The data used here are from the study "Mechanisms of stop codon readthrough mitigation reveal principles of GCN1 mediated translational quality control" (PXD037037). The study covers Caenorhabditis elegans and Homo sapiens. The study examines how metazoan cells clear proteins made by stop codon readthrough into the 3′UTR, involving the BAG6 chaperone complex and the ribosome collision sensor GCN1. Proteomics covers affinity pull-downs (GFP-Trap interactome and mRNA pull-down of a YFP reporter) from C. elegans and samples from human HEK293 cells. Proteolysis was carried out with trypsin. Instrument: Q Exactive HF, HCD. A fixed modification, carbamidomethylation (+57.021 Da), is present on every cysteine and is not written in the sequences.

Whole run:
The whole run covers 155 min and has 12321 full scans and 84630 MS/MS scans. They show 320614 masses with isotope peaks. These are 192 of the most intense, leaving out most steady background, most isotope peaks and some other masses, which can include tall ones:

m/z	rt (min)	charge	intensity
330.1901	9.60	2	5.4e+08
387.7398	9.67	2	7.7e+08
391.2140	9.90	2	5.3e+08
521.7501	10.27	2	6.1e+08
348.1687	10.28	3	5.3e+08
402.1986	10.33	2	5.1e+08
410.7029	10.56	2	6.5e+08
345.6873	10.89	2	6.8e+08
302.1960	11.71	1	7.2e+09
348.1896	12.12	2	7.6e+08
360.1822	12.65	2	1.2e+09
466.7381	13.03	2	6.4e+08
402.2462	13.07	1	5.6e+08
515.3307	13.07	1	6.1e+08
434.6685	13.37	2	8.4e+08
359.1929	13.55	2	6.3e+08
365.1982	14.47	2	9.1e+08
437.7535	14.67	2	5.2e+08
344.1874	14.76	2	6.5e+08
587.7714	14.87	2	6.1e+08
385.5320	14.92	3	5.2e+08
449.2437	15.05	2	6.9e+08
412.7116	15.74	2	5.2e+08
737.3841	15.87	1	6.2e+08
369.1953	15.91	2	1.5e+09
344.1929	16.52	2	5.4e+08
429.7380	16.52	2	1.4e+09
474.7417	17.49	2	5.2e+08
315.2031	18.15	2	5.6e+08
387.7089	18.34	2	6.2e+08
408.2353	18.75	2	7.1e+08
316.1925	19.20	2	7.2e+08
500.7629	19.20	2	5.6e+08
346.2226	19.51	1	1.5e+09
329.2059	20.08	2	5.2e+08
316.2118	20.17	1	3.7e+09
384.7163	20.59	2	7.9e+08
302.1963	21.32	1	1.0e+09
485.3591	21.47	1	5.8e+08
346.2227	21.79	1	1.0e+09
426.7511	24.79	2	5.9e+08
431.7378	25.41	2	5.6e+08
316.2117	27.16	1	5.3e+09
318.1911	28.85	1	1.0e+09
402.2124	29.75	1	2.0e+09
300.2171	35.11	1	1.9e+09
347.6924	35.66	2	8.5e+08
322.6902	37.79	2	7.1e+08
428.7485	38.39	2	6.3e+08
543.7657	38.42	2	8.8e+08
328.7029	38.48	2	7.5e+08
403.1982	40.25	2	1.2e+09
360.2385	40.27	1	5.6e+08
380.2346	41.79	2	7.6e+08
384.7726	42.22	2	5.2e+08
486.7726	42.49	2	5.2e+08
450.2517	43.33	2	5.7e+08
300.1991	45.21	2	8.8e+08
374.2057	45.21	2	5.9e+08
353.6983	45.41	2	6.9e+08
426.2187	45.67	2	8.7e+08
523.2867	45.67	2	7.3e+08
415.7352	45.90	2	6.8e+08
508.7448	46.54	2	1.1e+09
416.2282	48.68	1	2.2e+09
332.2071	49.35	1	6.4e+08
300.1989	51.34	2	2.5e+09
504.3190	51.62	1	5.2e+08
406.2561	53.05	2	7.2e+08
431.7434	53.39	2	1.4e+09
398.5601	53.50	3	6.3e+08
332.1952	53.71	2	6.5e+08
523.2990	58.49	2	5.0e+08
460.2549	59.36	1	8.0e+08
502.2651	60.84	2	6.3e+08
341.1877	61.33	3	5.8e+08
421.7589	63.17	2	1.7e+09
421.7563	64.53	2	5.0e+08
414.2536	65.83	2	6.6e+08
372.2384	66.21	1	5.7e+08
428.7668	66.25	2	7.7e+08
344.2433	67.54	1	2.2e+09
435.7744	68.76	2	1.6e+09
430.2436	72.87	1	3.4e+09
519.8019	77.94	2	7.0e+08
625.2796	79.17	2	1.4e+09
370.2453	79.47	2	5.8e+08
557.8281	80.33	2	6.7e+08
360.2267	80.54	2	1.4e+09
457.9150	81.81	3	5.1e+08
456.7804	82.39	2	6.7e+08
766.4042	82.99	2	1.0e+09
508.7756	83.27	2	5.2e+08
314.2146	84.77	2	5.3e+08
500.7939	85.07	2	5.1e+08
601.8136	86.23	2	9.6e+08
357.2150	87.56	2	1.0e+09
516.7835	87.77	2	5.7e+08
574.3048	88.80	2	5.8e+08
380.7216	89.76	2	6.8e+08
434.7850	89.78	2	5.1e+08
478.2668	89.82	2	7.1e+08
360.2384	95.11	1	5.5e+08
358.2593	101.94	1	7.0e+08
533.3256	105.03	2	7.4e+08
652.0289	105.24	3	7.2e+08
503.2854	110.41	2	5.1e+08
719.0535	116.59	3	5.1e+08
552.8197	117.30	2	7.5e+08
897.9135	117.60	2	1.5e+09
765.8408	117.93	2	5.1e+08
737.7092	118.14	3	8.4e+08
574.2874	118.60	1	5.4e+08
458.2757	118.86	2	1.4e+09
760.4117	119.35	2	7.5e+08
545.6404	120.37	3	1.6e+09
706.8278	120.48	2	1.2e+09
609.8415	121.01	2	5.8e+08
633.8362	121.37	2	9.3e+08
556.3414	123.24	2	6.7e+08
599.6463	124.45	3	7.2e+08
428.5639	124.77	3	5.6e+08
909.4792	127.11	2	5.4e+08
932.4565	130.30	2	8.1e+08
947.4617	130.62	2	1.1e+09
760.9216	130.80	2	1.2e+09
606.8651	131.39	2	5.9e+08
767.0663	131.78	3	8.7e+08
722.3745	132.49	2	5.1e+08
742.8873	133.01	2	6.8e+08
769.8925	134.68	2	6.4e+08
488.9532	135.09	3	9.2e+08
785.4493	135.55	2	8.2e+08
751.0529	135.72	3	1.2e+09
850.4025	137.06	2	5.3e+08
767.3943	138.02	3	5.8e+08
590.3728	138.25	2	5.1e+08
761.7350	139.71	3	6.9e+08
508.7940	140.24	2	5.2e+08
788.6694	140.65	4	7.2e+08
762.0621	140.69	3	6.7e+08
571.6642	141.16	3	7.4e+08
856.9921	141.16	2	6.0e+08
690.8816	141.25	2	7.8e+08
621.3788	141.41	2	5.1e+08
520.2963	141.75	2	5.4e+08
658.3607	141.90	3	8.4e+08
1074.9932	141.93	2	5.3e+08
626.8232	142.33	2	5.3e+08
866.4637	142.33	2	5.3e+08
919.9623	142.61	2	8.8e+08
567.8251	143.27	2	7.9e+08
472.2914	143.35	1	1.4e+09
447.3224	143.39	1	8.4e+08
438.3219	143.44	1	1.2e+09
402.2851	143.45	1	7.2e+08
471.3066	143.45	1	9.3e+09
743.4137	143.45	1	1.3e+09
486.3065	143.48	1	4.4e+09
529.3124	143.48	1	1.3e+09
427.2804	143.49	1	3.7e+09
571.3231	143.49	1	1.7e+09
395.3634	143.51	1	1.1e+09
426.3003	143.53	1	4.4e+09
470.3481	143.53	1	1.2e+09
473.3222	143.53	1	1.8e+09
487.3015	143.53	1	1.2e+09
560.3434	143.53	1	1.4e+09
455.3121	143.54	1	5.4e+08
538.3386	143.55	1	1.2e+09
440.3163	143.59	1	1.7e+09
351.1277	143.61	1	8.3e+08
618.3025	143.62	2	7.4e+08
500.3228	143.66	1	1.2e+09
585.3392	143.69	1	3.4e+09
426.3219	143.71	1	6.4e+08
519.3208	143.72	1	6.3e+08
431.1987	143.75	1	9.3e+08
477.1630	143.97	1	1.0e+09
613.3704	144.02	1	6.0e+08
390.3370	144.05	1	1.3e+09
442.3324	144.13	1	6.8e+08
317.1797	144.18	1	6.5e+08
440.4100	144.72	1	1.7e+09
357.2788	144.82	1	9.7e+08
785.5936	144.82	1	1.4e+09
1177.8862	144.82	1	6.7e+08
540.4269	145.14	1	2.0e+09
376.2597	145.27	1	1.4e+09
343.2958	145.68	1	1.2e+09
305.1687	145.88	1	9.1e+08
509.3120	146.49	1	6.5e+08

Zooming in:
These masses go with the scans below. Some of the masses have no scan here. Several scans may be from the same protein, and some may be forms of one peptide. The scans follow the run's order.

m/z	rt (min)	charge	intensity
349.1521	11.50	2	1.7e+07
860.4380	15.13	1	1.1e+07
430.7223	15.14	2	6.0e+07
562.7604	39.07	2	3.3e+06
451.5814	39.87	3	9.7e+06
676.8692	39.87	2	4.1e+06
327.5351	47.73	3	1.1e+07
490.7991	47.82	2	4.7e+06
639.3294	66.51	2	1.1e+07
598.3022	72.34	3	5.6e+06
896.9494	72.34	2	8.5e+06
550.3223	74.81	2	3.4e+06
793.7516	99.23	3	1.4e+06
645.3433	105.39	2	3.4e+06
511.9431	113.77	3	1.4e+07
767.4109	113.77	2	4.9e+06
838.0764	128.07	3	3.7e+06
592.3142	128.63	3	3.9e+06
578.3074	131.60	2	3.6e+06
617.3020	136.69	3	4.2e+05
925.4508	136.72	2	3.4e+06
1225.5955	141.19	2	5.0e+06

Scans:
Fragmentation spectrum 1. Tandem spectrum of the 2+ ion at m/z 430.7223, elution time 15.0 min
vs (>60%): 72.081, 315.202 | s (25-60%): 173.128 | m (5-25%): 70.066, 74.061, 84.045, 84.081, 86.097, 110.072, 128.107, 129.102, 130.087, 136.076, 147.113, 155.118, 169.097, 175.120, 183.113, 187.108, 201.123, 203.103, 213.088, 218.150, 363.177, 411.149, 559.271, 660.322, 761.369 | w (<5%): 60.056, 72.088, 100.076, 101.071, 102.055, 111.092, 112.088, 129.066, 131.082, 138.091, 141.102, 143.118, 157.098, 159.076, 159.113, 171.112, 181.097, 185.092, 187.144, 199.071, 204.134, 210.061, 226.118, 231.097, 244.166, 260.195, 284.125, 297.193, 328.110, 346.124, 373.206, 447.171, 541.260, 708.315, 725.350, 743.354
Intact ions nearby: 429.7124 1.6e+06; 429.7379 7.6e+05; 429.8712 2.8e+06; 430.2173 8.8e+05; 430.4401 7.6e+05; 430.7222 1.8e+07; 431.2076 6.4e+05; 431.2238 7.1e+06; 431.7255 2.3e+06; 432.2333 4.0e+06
Peak annotations: 147.113 y1 +K, 218.150 y2 +A, 315.202 y3 +P, 559.271 y5 +ED, 660.322 y6 +T, 761.369 y7 +T, 201.123 b2 +VT, 129.102 y1-H2O, 130.087 y1-NH3, 297.193 y3-H2O, 541.260 y5-H2O, 743.354 y7-H2O, 183.113 b2-H2O, 173.128 a2, 141.102 int(PA-CO), 169.097 int(PA), 185.092 int(DP-CO), 203.103 int(TT), 213.088 int(DP), 231.097 int(TE), 284.125 int(DPA), 346.124 int(TED), 447.171 int(TTED), 70.066 imm(P), 72.081 imm(V), 74.061 imm(T), 84.045 imm(E-H2O), 84.081 imm(K-NH3), 102.055 imm(E)
Match: VTTEDPAK
Reliability: 0.99
Source protein: Pyruvate carboxylase 1 (pyc-1, O17732)

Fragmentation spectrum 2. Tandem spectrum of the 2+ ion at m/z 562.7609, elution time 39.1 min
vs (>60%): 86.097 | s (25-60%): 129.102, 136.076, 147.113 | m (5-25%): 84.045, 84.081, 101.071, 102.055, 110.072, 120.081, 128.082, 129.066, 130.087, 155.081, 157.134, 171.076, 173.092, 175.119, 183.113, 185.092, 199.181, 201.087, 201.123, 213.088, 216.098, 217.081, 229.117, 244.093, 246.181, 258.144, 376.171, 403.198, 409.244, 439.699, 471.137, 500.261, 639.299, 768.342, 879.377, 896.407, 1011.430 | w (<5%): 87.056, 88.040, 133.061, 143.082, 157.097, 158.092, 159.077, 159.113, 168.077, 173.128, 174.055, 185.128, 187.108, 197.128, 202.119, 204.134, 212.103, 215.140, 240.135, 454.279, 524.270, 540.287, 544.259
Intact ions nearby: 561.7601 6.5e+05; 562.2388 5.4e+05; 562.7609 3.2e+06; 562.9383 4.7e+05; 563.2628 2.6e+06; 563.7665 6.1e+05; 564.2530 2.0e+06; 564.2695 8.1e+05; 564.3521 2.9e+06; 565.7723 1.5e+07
Peak annotations: 147.113 y1 +K, 246.181 y2 +V, 409.244 y3 +Y, 524.270 y4 +D, 639.299 y5 +D, 768.342 y6 +E, 896.407 y7 +Q, 1011.430 y8 +D, 229.117 b2 +ID, 129.102 y1-H2O, 130.087 y1-NH3, 879.377 y7-NH3, 439.699 y7-H2O^2+, 201.123 a2, 216.098 int(DQ-CO), 244.093 int(DQ), 84.045 imm(E-H2O), 84.081 imm(K-NH3), 86.097 imm(L/I), 88.040 imm(D), 101.071 imm(Q), 102.055 imm(E), 136.076 imm(Y)
Match: IDQEDDYVK
Reliability: 0.99
Source protein: p-GlycoProtein related (pgp-5, Q17645)

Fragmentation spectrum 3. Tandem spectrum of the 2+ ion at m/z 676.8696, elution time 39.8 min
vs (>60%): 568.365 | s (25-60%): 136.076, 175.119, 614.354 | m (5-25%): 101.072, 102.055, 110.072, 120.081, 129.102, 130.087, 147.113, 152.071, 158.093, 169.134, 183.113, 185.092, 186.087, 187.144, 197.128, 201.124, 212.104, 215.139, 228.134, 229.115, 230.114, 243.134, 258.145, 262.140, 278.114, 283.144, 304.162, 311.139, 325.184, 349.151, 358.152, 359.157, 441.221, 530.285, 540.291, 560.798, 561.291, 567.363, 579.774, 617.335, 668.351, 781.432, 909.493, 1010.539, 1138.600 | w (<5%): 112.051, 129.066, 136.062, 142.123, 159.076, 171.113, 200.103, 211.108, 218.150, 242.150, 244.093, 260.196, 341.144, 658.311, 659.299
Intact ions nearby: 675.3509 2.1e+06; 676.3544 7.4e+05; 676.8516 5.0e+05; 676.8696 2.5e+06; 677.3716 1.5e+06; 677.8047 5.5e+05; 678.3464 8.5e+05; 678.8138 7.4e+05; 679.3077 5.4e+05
Peak annotations: 175.119 y1 +R, 304.162 y2 +E, 441.221 y3 +H, 540.291 y4 +V, 668.351 y5 +Q, 781.432 y6 +L, 909.493 y7 +Q, 1010.539 y8 +T, 1138.600 y9 +Q, 215.139 b2 +LT, 158.093 y1-NH3, 560.798 y9-H2O^2+, 561.291 y9-NH3^2+, 197.128 b2-H2O, 325.184 b3-H2O, 187.144 a2, 101.072 imm(Q), 102.055 imm(E), 110.072 imm(H)
Match: LTQTQLQVHER
Reliability: 0.99
Source protein: Eukaryotic translation initiation factor 3 subunit F (eif-3.F, Q18967)

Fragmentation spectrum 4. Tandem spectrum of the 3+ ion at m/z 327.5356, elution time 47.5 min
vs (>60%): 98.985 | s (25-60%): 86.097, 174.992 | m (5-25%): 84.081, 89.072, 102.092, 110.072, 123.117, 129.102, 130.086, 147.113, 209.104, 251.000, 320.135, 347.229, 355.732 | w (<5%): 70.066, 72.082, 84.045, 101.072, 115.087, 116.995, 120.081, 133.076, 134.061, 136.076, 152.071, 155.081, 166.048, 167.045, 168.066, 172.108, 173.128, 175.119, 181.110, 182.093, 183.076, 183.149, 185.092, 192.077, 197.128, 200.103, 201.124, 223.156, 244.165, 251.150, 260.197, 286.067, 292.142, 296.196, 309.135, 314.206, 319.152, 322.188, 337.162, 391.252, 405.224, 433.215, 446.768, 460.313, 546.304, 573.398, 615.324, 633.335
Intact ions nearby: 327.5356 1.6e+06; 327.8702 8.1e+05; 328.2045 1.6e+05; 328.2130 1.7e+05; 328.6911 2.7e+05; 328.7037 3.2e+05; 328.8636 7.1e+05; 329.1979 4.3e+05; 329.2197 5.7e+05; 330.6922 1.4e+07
Peak annotations: 147.113 y1 +K, 260.197 y2 +I, 347.229 y3 +S, 460.313 y4 +L, 573.398 y5 +I, 355.732 y6^2+ +H, 391.252 y7^2+ +A, 200.103 b2 +AQ, 129.102 y1-H2O, 130.086 y1-NH3, 446.768 y8-NH3^2+, 182.093 b2-H2O, 183.076 b2-NH3, 172.108 a2, 296.196 int(ILS-H2O), 314.206 int(ILS), 322.188 int(AHI), 337.162 int(QAH), 84.045 imm(Q-NH3), 84.081 imm(K-NH3), 86.097 imm(L/I), 101.072 imm(Q), 110.072 imm(H)
Match: AQAHILSIK
Reliability: 0.99
Source protein: Pyruvate carboxylase 1 (pyc-1, O17732)

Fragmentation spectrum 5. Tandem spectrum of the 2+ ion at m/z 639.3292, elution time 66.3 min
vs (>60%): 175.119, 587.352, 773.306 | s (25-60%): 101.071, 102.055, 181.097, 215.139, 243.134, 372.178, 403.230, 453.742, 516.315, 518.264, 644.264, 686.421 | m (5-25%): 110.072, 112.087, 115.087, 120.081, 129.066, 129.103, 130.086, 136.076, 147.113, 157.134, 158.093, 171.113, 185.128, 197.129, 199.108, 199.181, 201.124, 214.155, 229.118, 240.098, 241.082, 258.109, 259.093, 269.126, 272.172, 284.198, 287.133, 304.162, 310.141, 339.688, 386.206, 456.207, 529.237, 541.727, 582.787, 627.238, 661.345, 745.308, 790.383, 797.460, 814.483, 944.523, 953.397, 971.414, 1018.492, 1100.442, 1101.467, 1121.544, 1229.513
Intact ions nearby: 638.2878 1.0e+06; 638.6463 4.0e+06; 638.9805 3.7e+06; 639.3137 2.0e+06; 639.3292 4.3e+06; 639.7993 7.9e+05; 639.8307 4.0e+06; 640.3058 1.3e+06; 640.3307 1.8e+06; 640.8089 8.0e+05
Peak annotations: 175.119 y1 +R, 339.688 y5^2+, 453.742 y7^2+ +VE, 518.264 y8^2+ +E, 582.787 y9^2+ +E, 243.134 b2 +LE, 372.178 b3 +E, 158.093 y1-NH3, 661.345 y5-NH3, 790.383 y6-NH3, 1018.492 y8-NH3, 215.139 a2, 102.055 imm(E), 112.087 imm(R-NH3), 120.081 imm(F)
Match: LEEVEEAFRR
Reliability: 0.99
Source protein: Pyruvate carboxylase 1 (pyc-1, O17732)
Likely co-fragmented peptide: REQDDEPTEQVAIVER (3+, m/z 638.65): 304.162 y2, 403.230 y3, 516.315 y4, 529.237 b4, 587.352 y5, 644.264 b5, 686.421 y6, 773.306 b6, 814.483 y7

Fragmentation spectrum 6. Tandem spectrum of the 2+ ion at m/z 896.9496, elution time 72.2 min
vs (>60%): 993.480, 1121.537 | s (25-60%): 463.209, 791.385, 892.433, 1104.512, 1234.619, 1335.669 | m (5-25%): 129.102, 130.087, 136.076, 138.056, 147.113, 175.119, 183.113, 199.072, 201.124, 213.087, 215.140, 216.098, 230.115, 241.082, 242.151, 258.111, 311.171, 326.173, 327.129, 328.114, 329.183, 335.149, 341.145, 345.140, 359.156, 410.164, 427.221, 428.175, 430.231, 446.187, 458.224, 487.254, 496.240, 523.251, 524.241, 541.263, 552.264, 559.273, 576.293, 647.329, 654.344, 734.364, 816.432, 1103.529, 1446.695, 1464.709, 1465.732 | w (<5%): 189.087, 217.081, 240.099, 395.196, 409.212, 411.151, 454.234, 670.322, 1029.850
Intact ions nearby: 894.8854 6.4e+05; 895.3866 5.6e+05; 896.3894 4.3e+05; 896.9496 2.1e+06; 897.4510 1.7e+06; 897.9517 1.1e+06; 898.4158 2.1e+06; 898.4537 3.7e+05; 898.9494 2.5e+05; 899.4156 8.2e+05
Peak annotations: 175.119 y1 +R, 335.149 y2 +C, 463.209 y3 +Q, 576.293 y4 +I, 647.329 y5 +A, 734.364 y6 +S, 791.385 y7 +G, 892.433 y8 +T, 993.480 y9 +T, 1121.537 y10 +Q, 1234.619 y11 +I, 1335.669 y12 +T, 1464.709 y13 +E, 201.124 b2 +LS, 329.183 b3 +Q, 458.224 b4 +E, 559.273 b5 +T, 446.187 y3-NH3, 1103.529 y10-H2O, 1104.512 y10-NH3, 552.264 y10-H2O^2+, 1446.695 y13-H2O, 183.113 b2-H2O, 311.171 b3-H2O, 541.263 b5-H2O, 654.344 b6-H2O, 430.231 a4, 215.140 int(TI), 216.098 int(SQ), 230.115 int(QT), 240.099 int(QE-H2O), 242.151 int(IQ), 258.111 int(QE), 327.129 int(SQE-H2O), 341.145 int(QET-H2O), 345.140 int(SQE), 359.156 int(QET)
Match: LSQETIQTTGSAIQCR
Reliability: 0.99
Source protein: Pyruvate carboxylase 1 (pyc-1, O17732)

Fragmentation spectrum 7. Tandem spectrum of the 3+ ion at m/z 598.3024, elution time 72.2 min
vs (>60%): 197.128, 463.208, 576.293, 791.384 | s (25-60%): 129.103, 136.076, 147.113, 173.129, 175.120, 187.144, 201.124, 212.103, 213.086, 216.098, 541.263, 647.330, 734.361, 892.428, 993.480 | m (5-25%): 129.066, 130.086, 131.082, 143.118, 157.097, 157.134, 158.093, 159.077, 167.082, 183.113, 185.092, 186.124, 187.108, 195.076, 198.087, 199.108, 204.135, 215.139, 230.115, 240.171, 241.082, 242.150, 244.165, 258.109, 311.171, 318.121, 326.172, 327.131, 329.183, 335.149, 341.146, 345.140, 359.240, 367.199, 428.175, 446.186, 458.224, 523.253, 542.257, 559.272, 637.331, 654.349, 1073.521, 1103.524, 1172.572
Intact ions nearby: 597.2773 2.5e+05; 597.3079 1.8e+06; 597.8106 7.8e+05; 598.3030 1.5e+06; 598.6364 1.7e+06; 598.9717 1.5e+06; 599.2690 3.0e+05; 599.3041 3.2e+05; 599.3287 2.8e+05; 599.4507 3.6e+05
The same neutral mass as scan 6, at another charge and at about the same time. Recurring here: that scan's y2, y3, y4, y5, y6, y7, y8 and y9.
Peak annotations: 175.120 y1 +R, 335.149 y2 +C, 463.208 y3 +Q, 576.293 y4 +I, 647.330 y5 +A, 734.361 y6 +S, 791.384 y7 +G, 892.428 y8 +T, 993.480 y9 +T, 201.124 b2 +LS, 329.183 b3 +Q, 458.224 b4 +E, 559.272 b5 +T, 158.093 y1-NH3, 318.121 y2-NH3, 446.186 y3-NH3, 1103.524 y10-H2O, 183.113 b2-H2O, 311.171 b3-H2O, 541.263 b5-H2O, 654.349 b6-H2O, 173.129 a2, 131.082 int(TG-CO), 159.077 int(TG), 187.144 int(TI-CO), 197.128 int(TI-H2O), 198.087 int(SQ-H2O), 212.103 int(QT-H2O), 215.139 int(TI), 216.098 int(SQ), 230.115 int(QT), 242.150 int(IQ), 258.109 int(QE), 327.131 int(SQE-H2O), 345.140 int(SQE)
Match: LSQETIQTTGSAIQCR
Reliability: 0.99
Source protein: Pyruvate carboxylase 1 (pyc-1, O17732)

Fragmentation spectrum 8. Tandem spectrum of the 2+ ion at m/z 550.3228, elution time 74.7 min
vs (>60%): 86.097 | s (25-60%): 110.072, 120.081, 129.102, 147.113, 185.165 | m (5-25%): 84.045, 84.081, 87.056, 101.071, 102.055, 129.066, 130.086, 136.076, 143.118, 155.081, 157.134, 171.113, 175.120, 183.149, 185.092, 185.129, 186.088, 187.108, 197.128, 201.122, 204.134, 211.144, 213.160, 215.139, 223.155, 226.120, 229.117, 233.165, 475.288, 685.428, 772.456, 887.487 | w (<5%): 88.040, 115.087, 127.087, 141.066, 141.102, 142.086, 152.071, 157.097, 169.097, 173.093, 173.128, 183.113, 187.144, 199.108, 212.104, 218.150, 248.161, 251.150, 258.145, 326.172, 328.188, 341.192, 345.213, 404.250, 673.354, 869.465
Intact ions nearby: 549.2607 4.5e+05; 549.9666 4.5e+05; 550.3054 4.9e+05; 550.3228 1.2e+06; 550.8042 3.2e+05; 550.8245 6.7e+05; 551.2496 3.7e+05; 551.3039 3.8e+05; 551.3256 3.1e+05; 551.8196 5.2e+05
Peak annotations: 147.113 y1 +K, 404.250 y4 +GTV, 475.288 y5 +A, 685.428 y7 +PI, 772.456 y8 +S, 887.487 y9 +D, 213.160 b2 +VI, 328.188 b3 +D, 129.102 y1-H2O, 130.086 y1-NH3, 869.465 y9-H2O, 185.165 a2, 258.145 int(GTV), 84.081 imm(K-NH3), 86.097 imm(L/I), 88.040 imm(D)
Match: VIDSPIAGTVK
Reliability: 0.99
Source protein: Pyruvate carboxylase 1 (pyc-1, O17732)

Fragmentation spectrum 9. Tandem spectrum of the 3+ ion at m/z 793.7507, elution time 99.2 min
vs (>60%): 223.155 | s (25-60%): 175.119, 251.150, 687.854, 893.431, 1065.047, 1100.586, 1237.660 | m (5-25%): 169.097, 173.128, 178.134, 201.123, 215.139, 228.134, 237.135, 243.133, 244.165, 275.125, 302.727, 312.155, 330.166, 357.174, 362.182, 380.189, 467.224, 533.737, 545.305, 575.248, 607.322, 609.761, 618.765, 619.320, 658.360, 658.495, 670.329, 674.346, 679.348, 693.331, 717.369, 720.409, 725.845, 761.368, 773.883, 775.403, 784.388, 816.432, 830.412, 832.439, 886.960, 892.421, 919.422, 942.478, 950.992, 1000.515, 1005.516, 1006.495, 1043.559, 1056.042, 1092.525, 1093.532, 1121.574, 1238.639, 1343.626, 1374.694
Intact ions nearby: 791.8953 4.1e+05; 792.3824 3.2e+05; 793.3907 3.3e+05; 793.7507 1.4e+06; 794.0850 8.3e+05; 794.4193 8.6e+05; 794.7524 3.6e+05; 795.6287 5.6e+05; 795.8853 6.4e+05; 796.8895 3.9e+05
Peak annotations: 175.119 y1 +R, 467.224 y3 +YE, 717.369 y5 +HL, 816.432 y6 +V, 1043.559 y8 +NI, 1100.586 y9 +G, 1237.660 y10 +H, 619.320 y10^2+, 1374.694 y11 +H, 687.854 y11^2+, 773.883 y13^2+ +GD, 830.412 y14^2+ +L, 886.960 y15^2+ +L, 950.992 y16^2+ +Q, 1000.515 y17^2+ +V, 1065.047 y18^2+ +E, 1121.574 y19^2+ +I, 251.150 b2 +HI, 380.189 b3 +E, 607.322 b5 +VQ, 720.409 b6 +L, 679.348 y11-NH3^2+, 942.478 y16-NH3^2+, 1056.042 y18-H2O^2+, 362.182 b3-H2O, 223.155 a2, 215.139 int(IE-CO), 228.134 int(VQ), 237.135 int(VH), 243.133 int(IE), 275.125 int(HH), 357.174 int(EVQ)
Match: HIEVQLLGDHHGNIVHLYER
Reliability: 0.99
Source protein: Pyruvate carboxylase 1 (pyc-1, O17732)

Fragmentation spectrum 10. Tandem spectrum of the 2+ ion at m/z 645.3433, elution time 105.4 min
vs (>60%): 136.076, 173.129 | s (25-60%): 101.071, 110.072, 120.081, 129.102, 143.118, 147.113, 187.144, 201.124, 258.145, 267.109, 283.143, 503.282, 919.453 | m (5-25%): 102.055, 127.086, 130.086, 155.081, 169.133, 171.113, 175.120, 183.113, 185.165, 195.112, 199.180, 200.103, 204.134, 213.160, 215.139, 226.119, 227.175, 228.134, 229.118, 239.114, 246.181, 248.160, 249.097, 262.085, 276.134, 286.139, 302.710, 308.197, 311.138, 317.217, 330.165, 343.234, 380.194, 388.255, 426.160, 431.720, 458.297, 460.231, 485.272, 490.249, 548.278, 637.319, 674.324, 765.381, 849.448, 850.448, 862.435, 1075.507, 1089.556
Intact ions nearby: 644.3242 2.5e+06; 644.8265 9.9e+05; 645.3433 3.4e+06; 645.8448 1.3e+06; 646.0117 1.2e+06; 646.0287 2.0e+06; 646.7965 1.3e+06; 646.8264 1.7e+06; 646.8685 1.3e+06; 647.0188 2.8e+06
Peak annotations: 147.113 y1 +K, 246.181 y2 +V, 490.249 y4 +DE, 637.319 y5 +F, 765.381 y6 +Q, 862.435 y7 +P, 431.720 y7^2+, 919.453 y8 +G, 460.231 y8^2+, 1089.556 y10 +GL, 201.124 b2 +SL, 258.145 b3 +G, 129.102 y1-H2O, 130.086 y1-NH3, 183.113 b2-H2O, 173.129 a2, 127.086 int(GP-CO), 143.118 int(LG-CO), 155.081 int(GP), 171.113 int(LG), 226.119 int(PQ), 228.134 int(GLG), 229.118 int(EV), 276.134 int(QF), 101.071 imm(Q), 102.055 imm(E), 120.081 imm(F)
Match: SLGLGPQFDEVK
Reliability: 0.99
Source protein: Pyruvate carboxylase 1 (pyc-1, O17732)

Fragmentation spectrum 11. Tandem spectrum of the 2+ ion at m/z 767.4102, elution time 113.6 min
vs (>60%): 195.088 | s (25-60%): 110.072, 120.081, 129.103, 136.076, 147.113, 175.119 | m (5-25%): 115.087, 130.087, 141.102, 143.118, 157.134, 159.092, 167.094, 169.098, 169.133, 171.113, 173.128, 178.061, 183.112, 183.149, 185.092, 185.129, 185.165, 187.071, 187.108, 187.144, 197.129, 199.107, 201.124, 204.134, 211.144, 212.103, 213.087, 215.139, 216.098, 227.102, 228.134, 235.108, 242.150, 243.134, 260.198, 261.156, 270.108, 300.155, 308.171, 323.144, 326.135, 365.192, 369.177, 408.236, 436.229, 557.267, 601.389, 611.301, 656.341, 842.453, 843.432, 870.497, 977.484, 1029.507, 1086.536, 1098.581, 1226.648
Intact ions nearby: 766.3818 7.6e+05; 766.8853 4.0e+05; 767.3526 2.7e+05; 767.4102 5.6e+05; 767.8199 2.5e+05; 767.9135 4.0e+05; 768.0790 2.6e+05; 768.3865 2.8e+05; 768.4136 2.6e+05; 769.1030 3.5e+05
Peak annotations: 147.113 y1 +K, 260.198 y2 +L, 601.389 y5 +VLE, 870.497 y8 +PGD, 1098.581 y10 +PM, 1226.648 y12 +GA, 195.088 b2 +GH, 308.171 b3 +I, 365.192 b4 +G, 436.229 b5 +A, 129.103 y1-H2O, 130.087 y1-NH3, 167.094 a2, 408.236 a5, 242.150 int(IGA), 270.108 int(PGD), 369.177 int(PGDV), 611.301 int(PGDVLE), 110.072 imm(H)
Match: GHIGAPMPGDVLELK
Reliability: 0.99
Source protein: Pyruvate carboxylase 1 (pyc-1, O17732)

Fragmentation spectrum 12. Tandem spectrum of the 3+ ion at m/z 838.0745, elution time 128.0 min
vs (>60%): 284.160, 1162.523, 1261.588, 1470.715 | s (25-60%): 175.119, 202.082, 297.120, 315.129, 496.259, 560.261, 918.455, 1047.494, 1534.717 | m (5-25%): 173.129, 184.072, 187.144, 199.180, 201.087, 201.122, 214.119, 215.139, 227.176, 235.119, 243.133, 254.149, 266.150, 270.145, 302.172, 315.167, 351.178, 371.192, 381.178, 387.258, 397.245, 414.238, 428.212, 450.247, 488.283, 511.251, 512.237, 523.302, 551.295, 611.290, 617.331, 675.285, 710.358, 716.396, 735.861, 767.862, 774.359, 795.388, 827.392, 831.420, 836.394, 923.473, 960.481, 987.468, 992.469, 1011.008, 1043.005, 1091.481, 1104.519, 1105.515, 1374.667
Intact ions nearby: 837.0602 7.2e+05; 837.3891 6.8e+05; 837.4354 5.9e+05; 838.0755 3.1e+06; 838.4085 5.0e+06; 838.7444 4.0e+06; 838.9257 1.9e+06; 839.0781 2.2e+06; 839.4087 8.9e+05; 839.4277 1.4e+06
Peak annotations: 175.119 y1 +R, 560.261 y4 +THM(+15.99), 675.285 y5 +D, 774.359 y6 +V, 987.468 y8 +NV, 1534.717 y13, 767.862 y13^2+, 836.394 y14^2+ +H, 992.469 y17^2+ +VNV, 1043.005 y18^2+ +T, 201.087 b2 +(+42.01)-AS, 315.129 b3 +N, 428.212 b4 +L, 611.290 y5-CH4SO, 710.358 y6-CH4SO, 923.473 y8-CH4SO, 1470.715 y13-CH4SO, 735.861 y13-CH4SO^2+, 827.392 y14-H2O^2+, 1011.008 y18-CH4SO^2+, 297.120 b3-H2O, 511.251 b5-H2O, 512.237 b5-NH3, 960.481 b9-H2O, 254.149 int(PGV), 315.167 int(SNL), 351.178 int(NVH), 414.238 int(TVNV), 450.247 int(VNVH)
Match: (+42.01)-ASNLTVNVHPGVYMNVVDTHM(+15.99)R
Reliability: 0.99
Source protein: Eukaryotic translation initiation factor 3 subunit F (eif-3.F, Q18967)
Likely co-fragmented peptide: LSTIVDESDVEEALR (2+, m/z 838.43): 201.122 b2, 302.172 b3, 488.283 y4, 716.396 y6, 831.420 y7, 918.455 y8, 1047.494 y9, 1162.523 y10, 1261.588 y11, 1374.667 y12

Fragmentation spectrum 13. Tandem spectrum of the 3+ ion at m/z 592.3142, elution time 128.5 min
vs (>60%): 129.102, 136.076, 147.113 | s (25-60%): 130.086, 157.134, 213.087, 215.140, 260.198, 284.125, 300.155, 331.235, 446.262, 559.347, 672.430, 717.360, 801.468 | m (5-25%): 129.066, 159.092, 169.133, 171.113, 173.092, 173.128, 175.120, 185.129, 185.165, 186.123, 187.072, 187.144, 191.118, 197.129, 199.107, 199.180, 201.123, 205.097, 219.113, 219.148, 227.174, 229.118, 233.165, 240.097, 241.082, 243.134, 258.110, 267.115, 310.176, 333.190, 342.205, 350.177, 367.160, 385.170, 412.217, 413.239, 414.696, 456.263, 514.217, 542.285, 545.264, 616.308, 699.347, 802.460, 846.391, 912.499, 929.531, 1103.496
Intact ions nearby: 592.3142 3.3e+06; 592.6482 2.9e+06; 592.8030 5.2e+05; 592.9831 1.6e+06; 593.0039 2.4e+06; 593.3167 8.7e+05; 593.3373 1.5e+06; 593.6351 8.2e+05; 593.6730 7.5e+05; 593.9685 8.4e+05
Peak annotations: 147.113 y1 +K, 260.198 y2 +L, 331.235 y3 +A, 446.262 y4 +D, 559.347 y5 +I, 672.430 y6 +I, 801.468 y7 +E, 929.531 y8 +Q, 205.097 b2 +FG, 333.190 b3 +K, 545.264 b5 +PD, 616.308 b6 +A, 717.360 b7 +T, 846.391 b8 +E, 1103.496 b10 +QE, 129.102 y1-H2O, 130.086 y1-NH3, 912.499 y8-NH3, 456.263 y8-H2O^2+, 699.347 b7-H2O, 350.177 b7-H2O^2+, 414.696 b8-H2O^2+, 157.134 int(AL-CO), 173.092 int(AT), 185.129 int(AL), 186.123 int(GK), 187.072 int(DA), 199.180 int(II-CO), 201.123 int(ID-CO), 213.087 int(PD), 215.140 int(EI-CO), 227.174 int(II), 229.118 int(ID), 240.097 int(EQ-H2O), 243.134 int(EI), 258.110 int(EQ), 284.125 int(PDA), 300.155 int(IDA), 342.205 int(IID), 385.170 int(PDAT), 412.217 int(KPDA), 413.239 int(IIDA), 514.217 int(PDATE)
Match: FGKPDATEQEIIDALK
Reliability: 0.99
Source protein: p-GlycoProtein related (pgp-5, Q17645)

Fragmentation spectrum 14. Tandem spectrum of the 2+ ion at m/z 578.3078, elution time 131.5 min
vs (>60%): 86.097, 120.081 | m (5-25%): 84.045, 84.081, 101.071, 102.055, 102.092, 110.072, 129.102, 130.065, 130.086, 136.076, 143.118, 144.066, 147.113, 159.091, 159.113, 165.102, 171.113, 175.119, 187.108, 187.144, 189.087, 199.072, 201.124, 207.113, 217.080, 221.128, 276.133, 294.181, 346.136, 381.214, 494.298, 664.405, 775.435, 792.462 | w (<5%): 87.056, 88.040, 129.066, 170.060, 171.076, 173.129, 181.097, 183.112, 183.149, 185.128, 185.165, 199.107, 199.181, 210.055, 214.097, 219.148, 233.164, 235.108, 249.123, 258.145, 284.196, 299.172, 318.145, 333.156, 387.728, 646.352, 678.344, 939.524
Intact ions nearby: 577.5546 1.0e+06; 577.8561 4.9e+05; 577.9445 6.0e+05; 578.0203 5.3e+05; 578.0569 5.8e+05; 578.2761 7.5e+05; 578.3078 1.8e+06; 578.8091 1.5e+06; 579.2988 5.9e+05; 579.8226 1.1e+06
Peak annotations: 147.113 y1 +K, 294.181 y2 +F, 381.214 y3 +S, 494.298 y4 +I, 664.405 y6 +GI, 792.462 y7 +Q, 939.524 y8 +F, 217.080 b2 +DT, 129.102 y1-H2O, 130.086 y1-NH3, 775.435 y7-NH3, 387.728 y7-H2O^2+, 199.072 b2-H2O, 346.136 b3-H2O, 88.040 a1, 189.087 a2, 143.118 int(GI-CO), 171.113 int(GI), 173.129 int(IS-CO), 183.112 int(IS-H2O), 201.124 int(IS), 207.113 int(SF-CO), 221.128 int(TF-CO), 235.108 int(SF), 249.123 int(TF), 276.133 int(FQ), 284.196 int(GII), 299.172 int(QGI), 333.156 int(FQG), 84.045 imm(Q-NH3), 84.081 imm(K-NH3), 86.097 imm(L/I), 101.071 imm(Q), 120.081 imm(F)
Match: DTFQGIISFK
Reliability: 0.99
Source protein: p-GlycoProtein related (pgp-5, Q17645)

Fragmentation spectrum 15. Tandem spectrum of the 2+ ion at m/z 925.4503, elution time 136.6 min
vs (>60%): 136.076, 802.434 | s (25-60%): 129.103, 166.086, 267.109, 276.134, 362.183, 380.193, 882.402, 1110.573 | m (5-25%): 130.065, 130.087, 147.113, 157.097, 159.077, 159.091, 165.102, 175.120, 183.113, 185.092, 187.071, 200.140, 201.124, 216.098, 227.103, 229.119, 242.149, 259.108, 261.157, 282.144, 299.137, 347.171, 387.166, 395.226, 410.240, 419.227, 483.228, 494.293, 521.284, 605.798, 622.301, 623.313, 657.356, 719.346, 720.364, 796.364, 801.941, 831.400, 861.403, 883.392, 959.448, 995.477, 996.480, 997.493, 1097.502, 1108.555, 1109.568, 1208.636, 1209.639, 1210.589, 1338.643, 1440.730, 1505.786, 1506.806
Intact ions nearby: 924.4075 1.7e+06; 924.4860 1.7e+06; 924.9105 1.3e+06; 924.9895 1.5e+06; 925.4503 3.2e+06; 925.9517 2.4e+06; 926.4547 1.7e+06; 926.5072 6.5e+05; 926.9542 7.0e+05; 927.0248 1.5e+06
Peak annotations: 166.086 y1 +F, 267.109 b2 +HE, 380.193 b3 +I, 719.346 b7, 882.402 b8 +Y, 1097.502 b10 +TN, 1210.589 b11 +L, 605.798 b11^2+, 1338.643 b12 +Q, 347.171 y3-H2O, 362.183 b3-H2O, 483.228 b9-H2O^2+, 136.076 imm(Y)
Match: HEIPGGQYTNLQFQAF
Reliability: 0.99
Source protein: Pyruvate carboxylase 1 (pyc-1, O17732)

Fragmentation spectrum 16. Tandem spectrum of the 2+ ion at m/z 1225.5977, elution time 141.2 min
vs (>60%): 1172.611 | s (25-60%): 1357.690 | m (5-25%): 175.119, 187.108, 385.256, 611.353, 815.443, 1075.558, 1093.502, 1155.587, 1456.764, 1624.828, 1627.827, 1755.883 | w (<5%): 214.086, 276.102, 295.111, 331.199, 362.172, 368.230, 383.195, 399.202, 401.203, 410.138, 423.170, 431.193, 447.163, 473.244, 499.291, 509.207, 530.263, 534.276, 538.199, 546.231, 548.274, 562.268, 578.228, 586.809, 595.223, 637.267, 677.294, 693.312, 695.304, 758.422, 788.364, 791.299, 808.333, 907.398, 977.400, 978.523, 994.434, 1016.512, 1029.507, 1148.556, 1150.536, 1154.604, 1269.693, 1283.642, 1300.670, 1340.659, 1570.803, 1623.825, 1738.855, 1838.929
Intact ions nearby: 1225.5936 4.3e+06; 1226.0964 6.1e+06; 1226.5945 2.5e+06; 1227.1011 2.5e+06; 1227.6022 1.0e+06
Peak annotations: 175.119 y1 +R, 385.256 y3 +PL, 611.353 y5 +PE, 758.422 y6 +F, 815.443 y7 +G, 1075.558 y9 +PY, 1172.611 y10 +P, 1300.670 y11 +Q, 1357.690 y12 +G, 1456.764 y13 +V, 1570.803 y14 +N, 1627.827 y15 +G, 1755.883 y16 +Q, 187.108 b2 +SV, 401.203 b4 +VD, 548.274 b5 +F, 695.304 b6 +M(+15.99), 994.434 b9 +QGN, 1093.502 b10 +V, 368.230 y3-NH3, 1154.604 y10-H2O, 1155.587 y10-NH3, 1283.642 y11-NH3, 1340.659 y12-NH3, 1738.855 y16-NH3, 1838.929 y17-CH4SO, 383.195 b4-H2O, 530.263 b5-H2O, 677.294 b6-H2O, 977.400 b9-NH3, 1029.507 b10-CH4SO, 276.102 int(M(+15.99)Q), 295.111 int(FM(+15.99)), 362.172 int(VDF), 399.202 int(QGNV), 410.138 int(DFM(+15.99)), 423.170 int(FM(+15.99)Q), 431.193 int(GFPE), 447.163 int(M(+15.99)QGN), 509.207 int(VDFM(+15.99)), 538.199 int(DFM(+15.99)Q), 562.268 int(PPYGF)
Match: SVVDFM(+15.99)QGNVGQPPYGFPEPLR
Reliability: 0.99
Source protein: Pyruvate carboxylase 1 (pyc-1, O17732)

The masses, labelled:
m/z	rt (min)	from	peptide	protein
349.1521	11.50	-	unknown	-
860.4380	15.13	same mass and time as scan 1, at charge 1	VTTEDPAK	pyc-1
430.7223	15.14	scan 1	VTTEDPAK	pyc-1
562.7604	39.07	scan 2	IDQEDDYVK	pgp-5
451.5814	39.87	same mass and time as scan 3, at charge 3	LTQTQLQVHER	eif-3.F
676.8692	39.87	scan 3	LTQTQLQVHER	eif-3.F
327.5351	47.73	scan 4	AQAHILSIK	pyc-1
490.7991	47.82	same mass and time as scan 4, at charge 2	AQAHILSIK	pyc-1
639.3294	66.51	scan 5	LEEVEEAFRR	pyc-1
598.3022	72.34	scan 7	LSQETIQTTGSAIQCR	pyc-1
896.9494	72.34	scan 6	LSQETIQTTGSAIQCR	pyc-1
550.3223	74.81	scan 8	VIDSPIAGTVK	pyc-1
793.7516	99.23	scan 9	HIEVQLLGDHHGNIVHLYER	pyc-1
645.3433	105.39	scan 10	SLGLGPQFDEVK	pyc-1
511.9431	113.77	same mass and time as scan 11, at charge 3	GHIGAPMPGDVLELK	pyc-1
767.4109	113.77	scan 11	GHIGAPMPGDVLELK	pyc-1
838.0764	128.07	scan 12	(+42.01)-ASNLTVNVHPGVYMNVVDTHM(+15.99)R	eif-3.F
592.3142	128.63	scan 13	FGKPDATEQEIIDALK	pgp-5
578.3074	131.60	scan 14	DTFQGIISFK	pgp-5
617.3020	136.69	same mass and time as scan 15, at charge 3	HEIPGGQYTNLQFQAF	pyc-1
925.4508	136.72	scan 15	HEIPGGQYTNLQFQAF	pyc-1
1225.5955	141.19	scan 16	SVVDFM(+15.99)QGNVGQPPYGFPEPLR	pyc-1

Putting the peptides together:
- Scans 1, 4, 5, 6, 7, 8, 9, 10, 11, 15 and 16: 10 peptides of Pyruvate carboxylase 1 (pyc-1, O17732). These scans cover residues 205-214, 239-258, 357-380, 729-737, 860-887, 939-960, 1106-1120 and 1144-1154 of its 1175 residues.
- Scans 2, 13 and 14: 3 peptides of p-GlycoProtein related (pgp-5, Q17645). These scans cover residues 368-377, 472-487 and 646-654 of its 1252 residues.
- Scans 3 and 12: 2 peptides of Eukaryotic translation initiation factor 3 subunit F (eif-3.F, Q18967). These scans cover residues 2-23 and 280-290 of its 294 residues.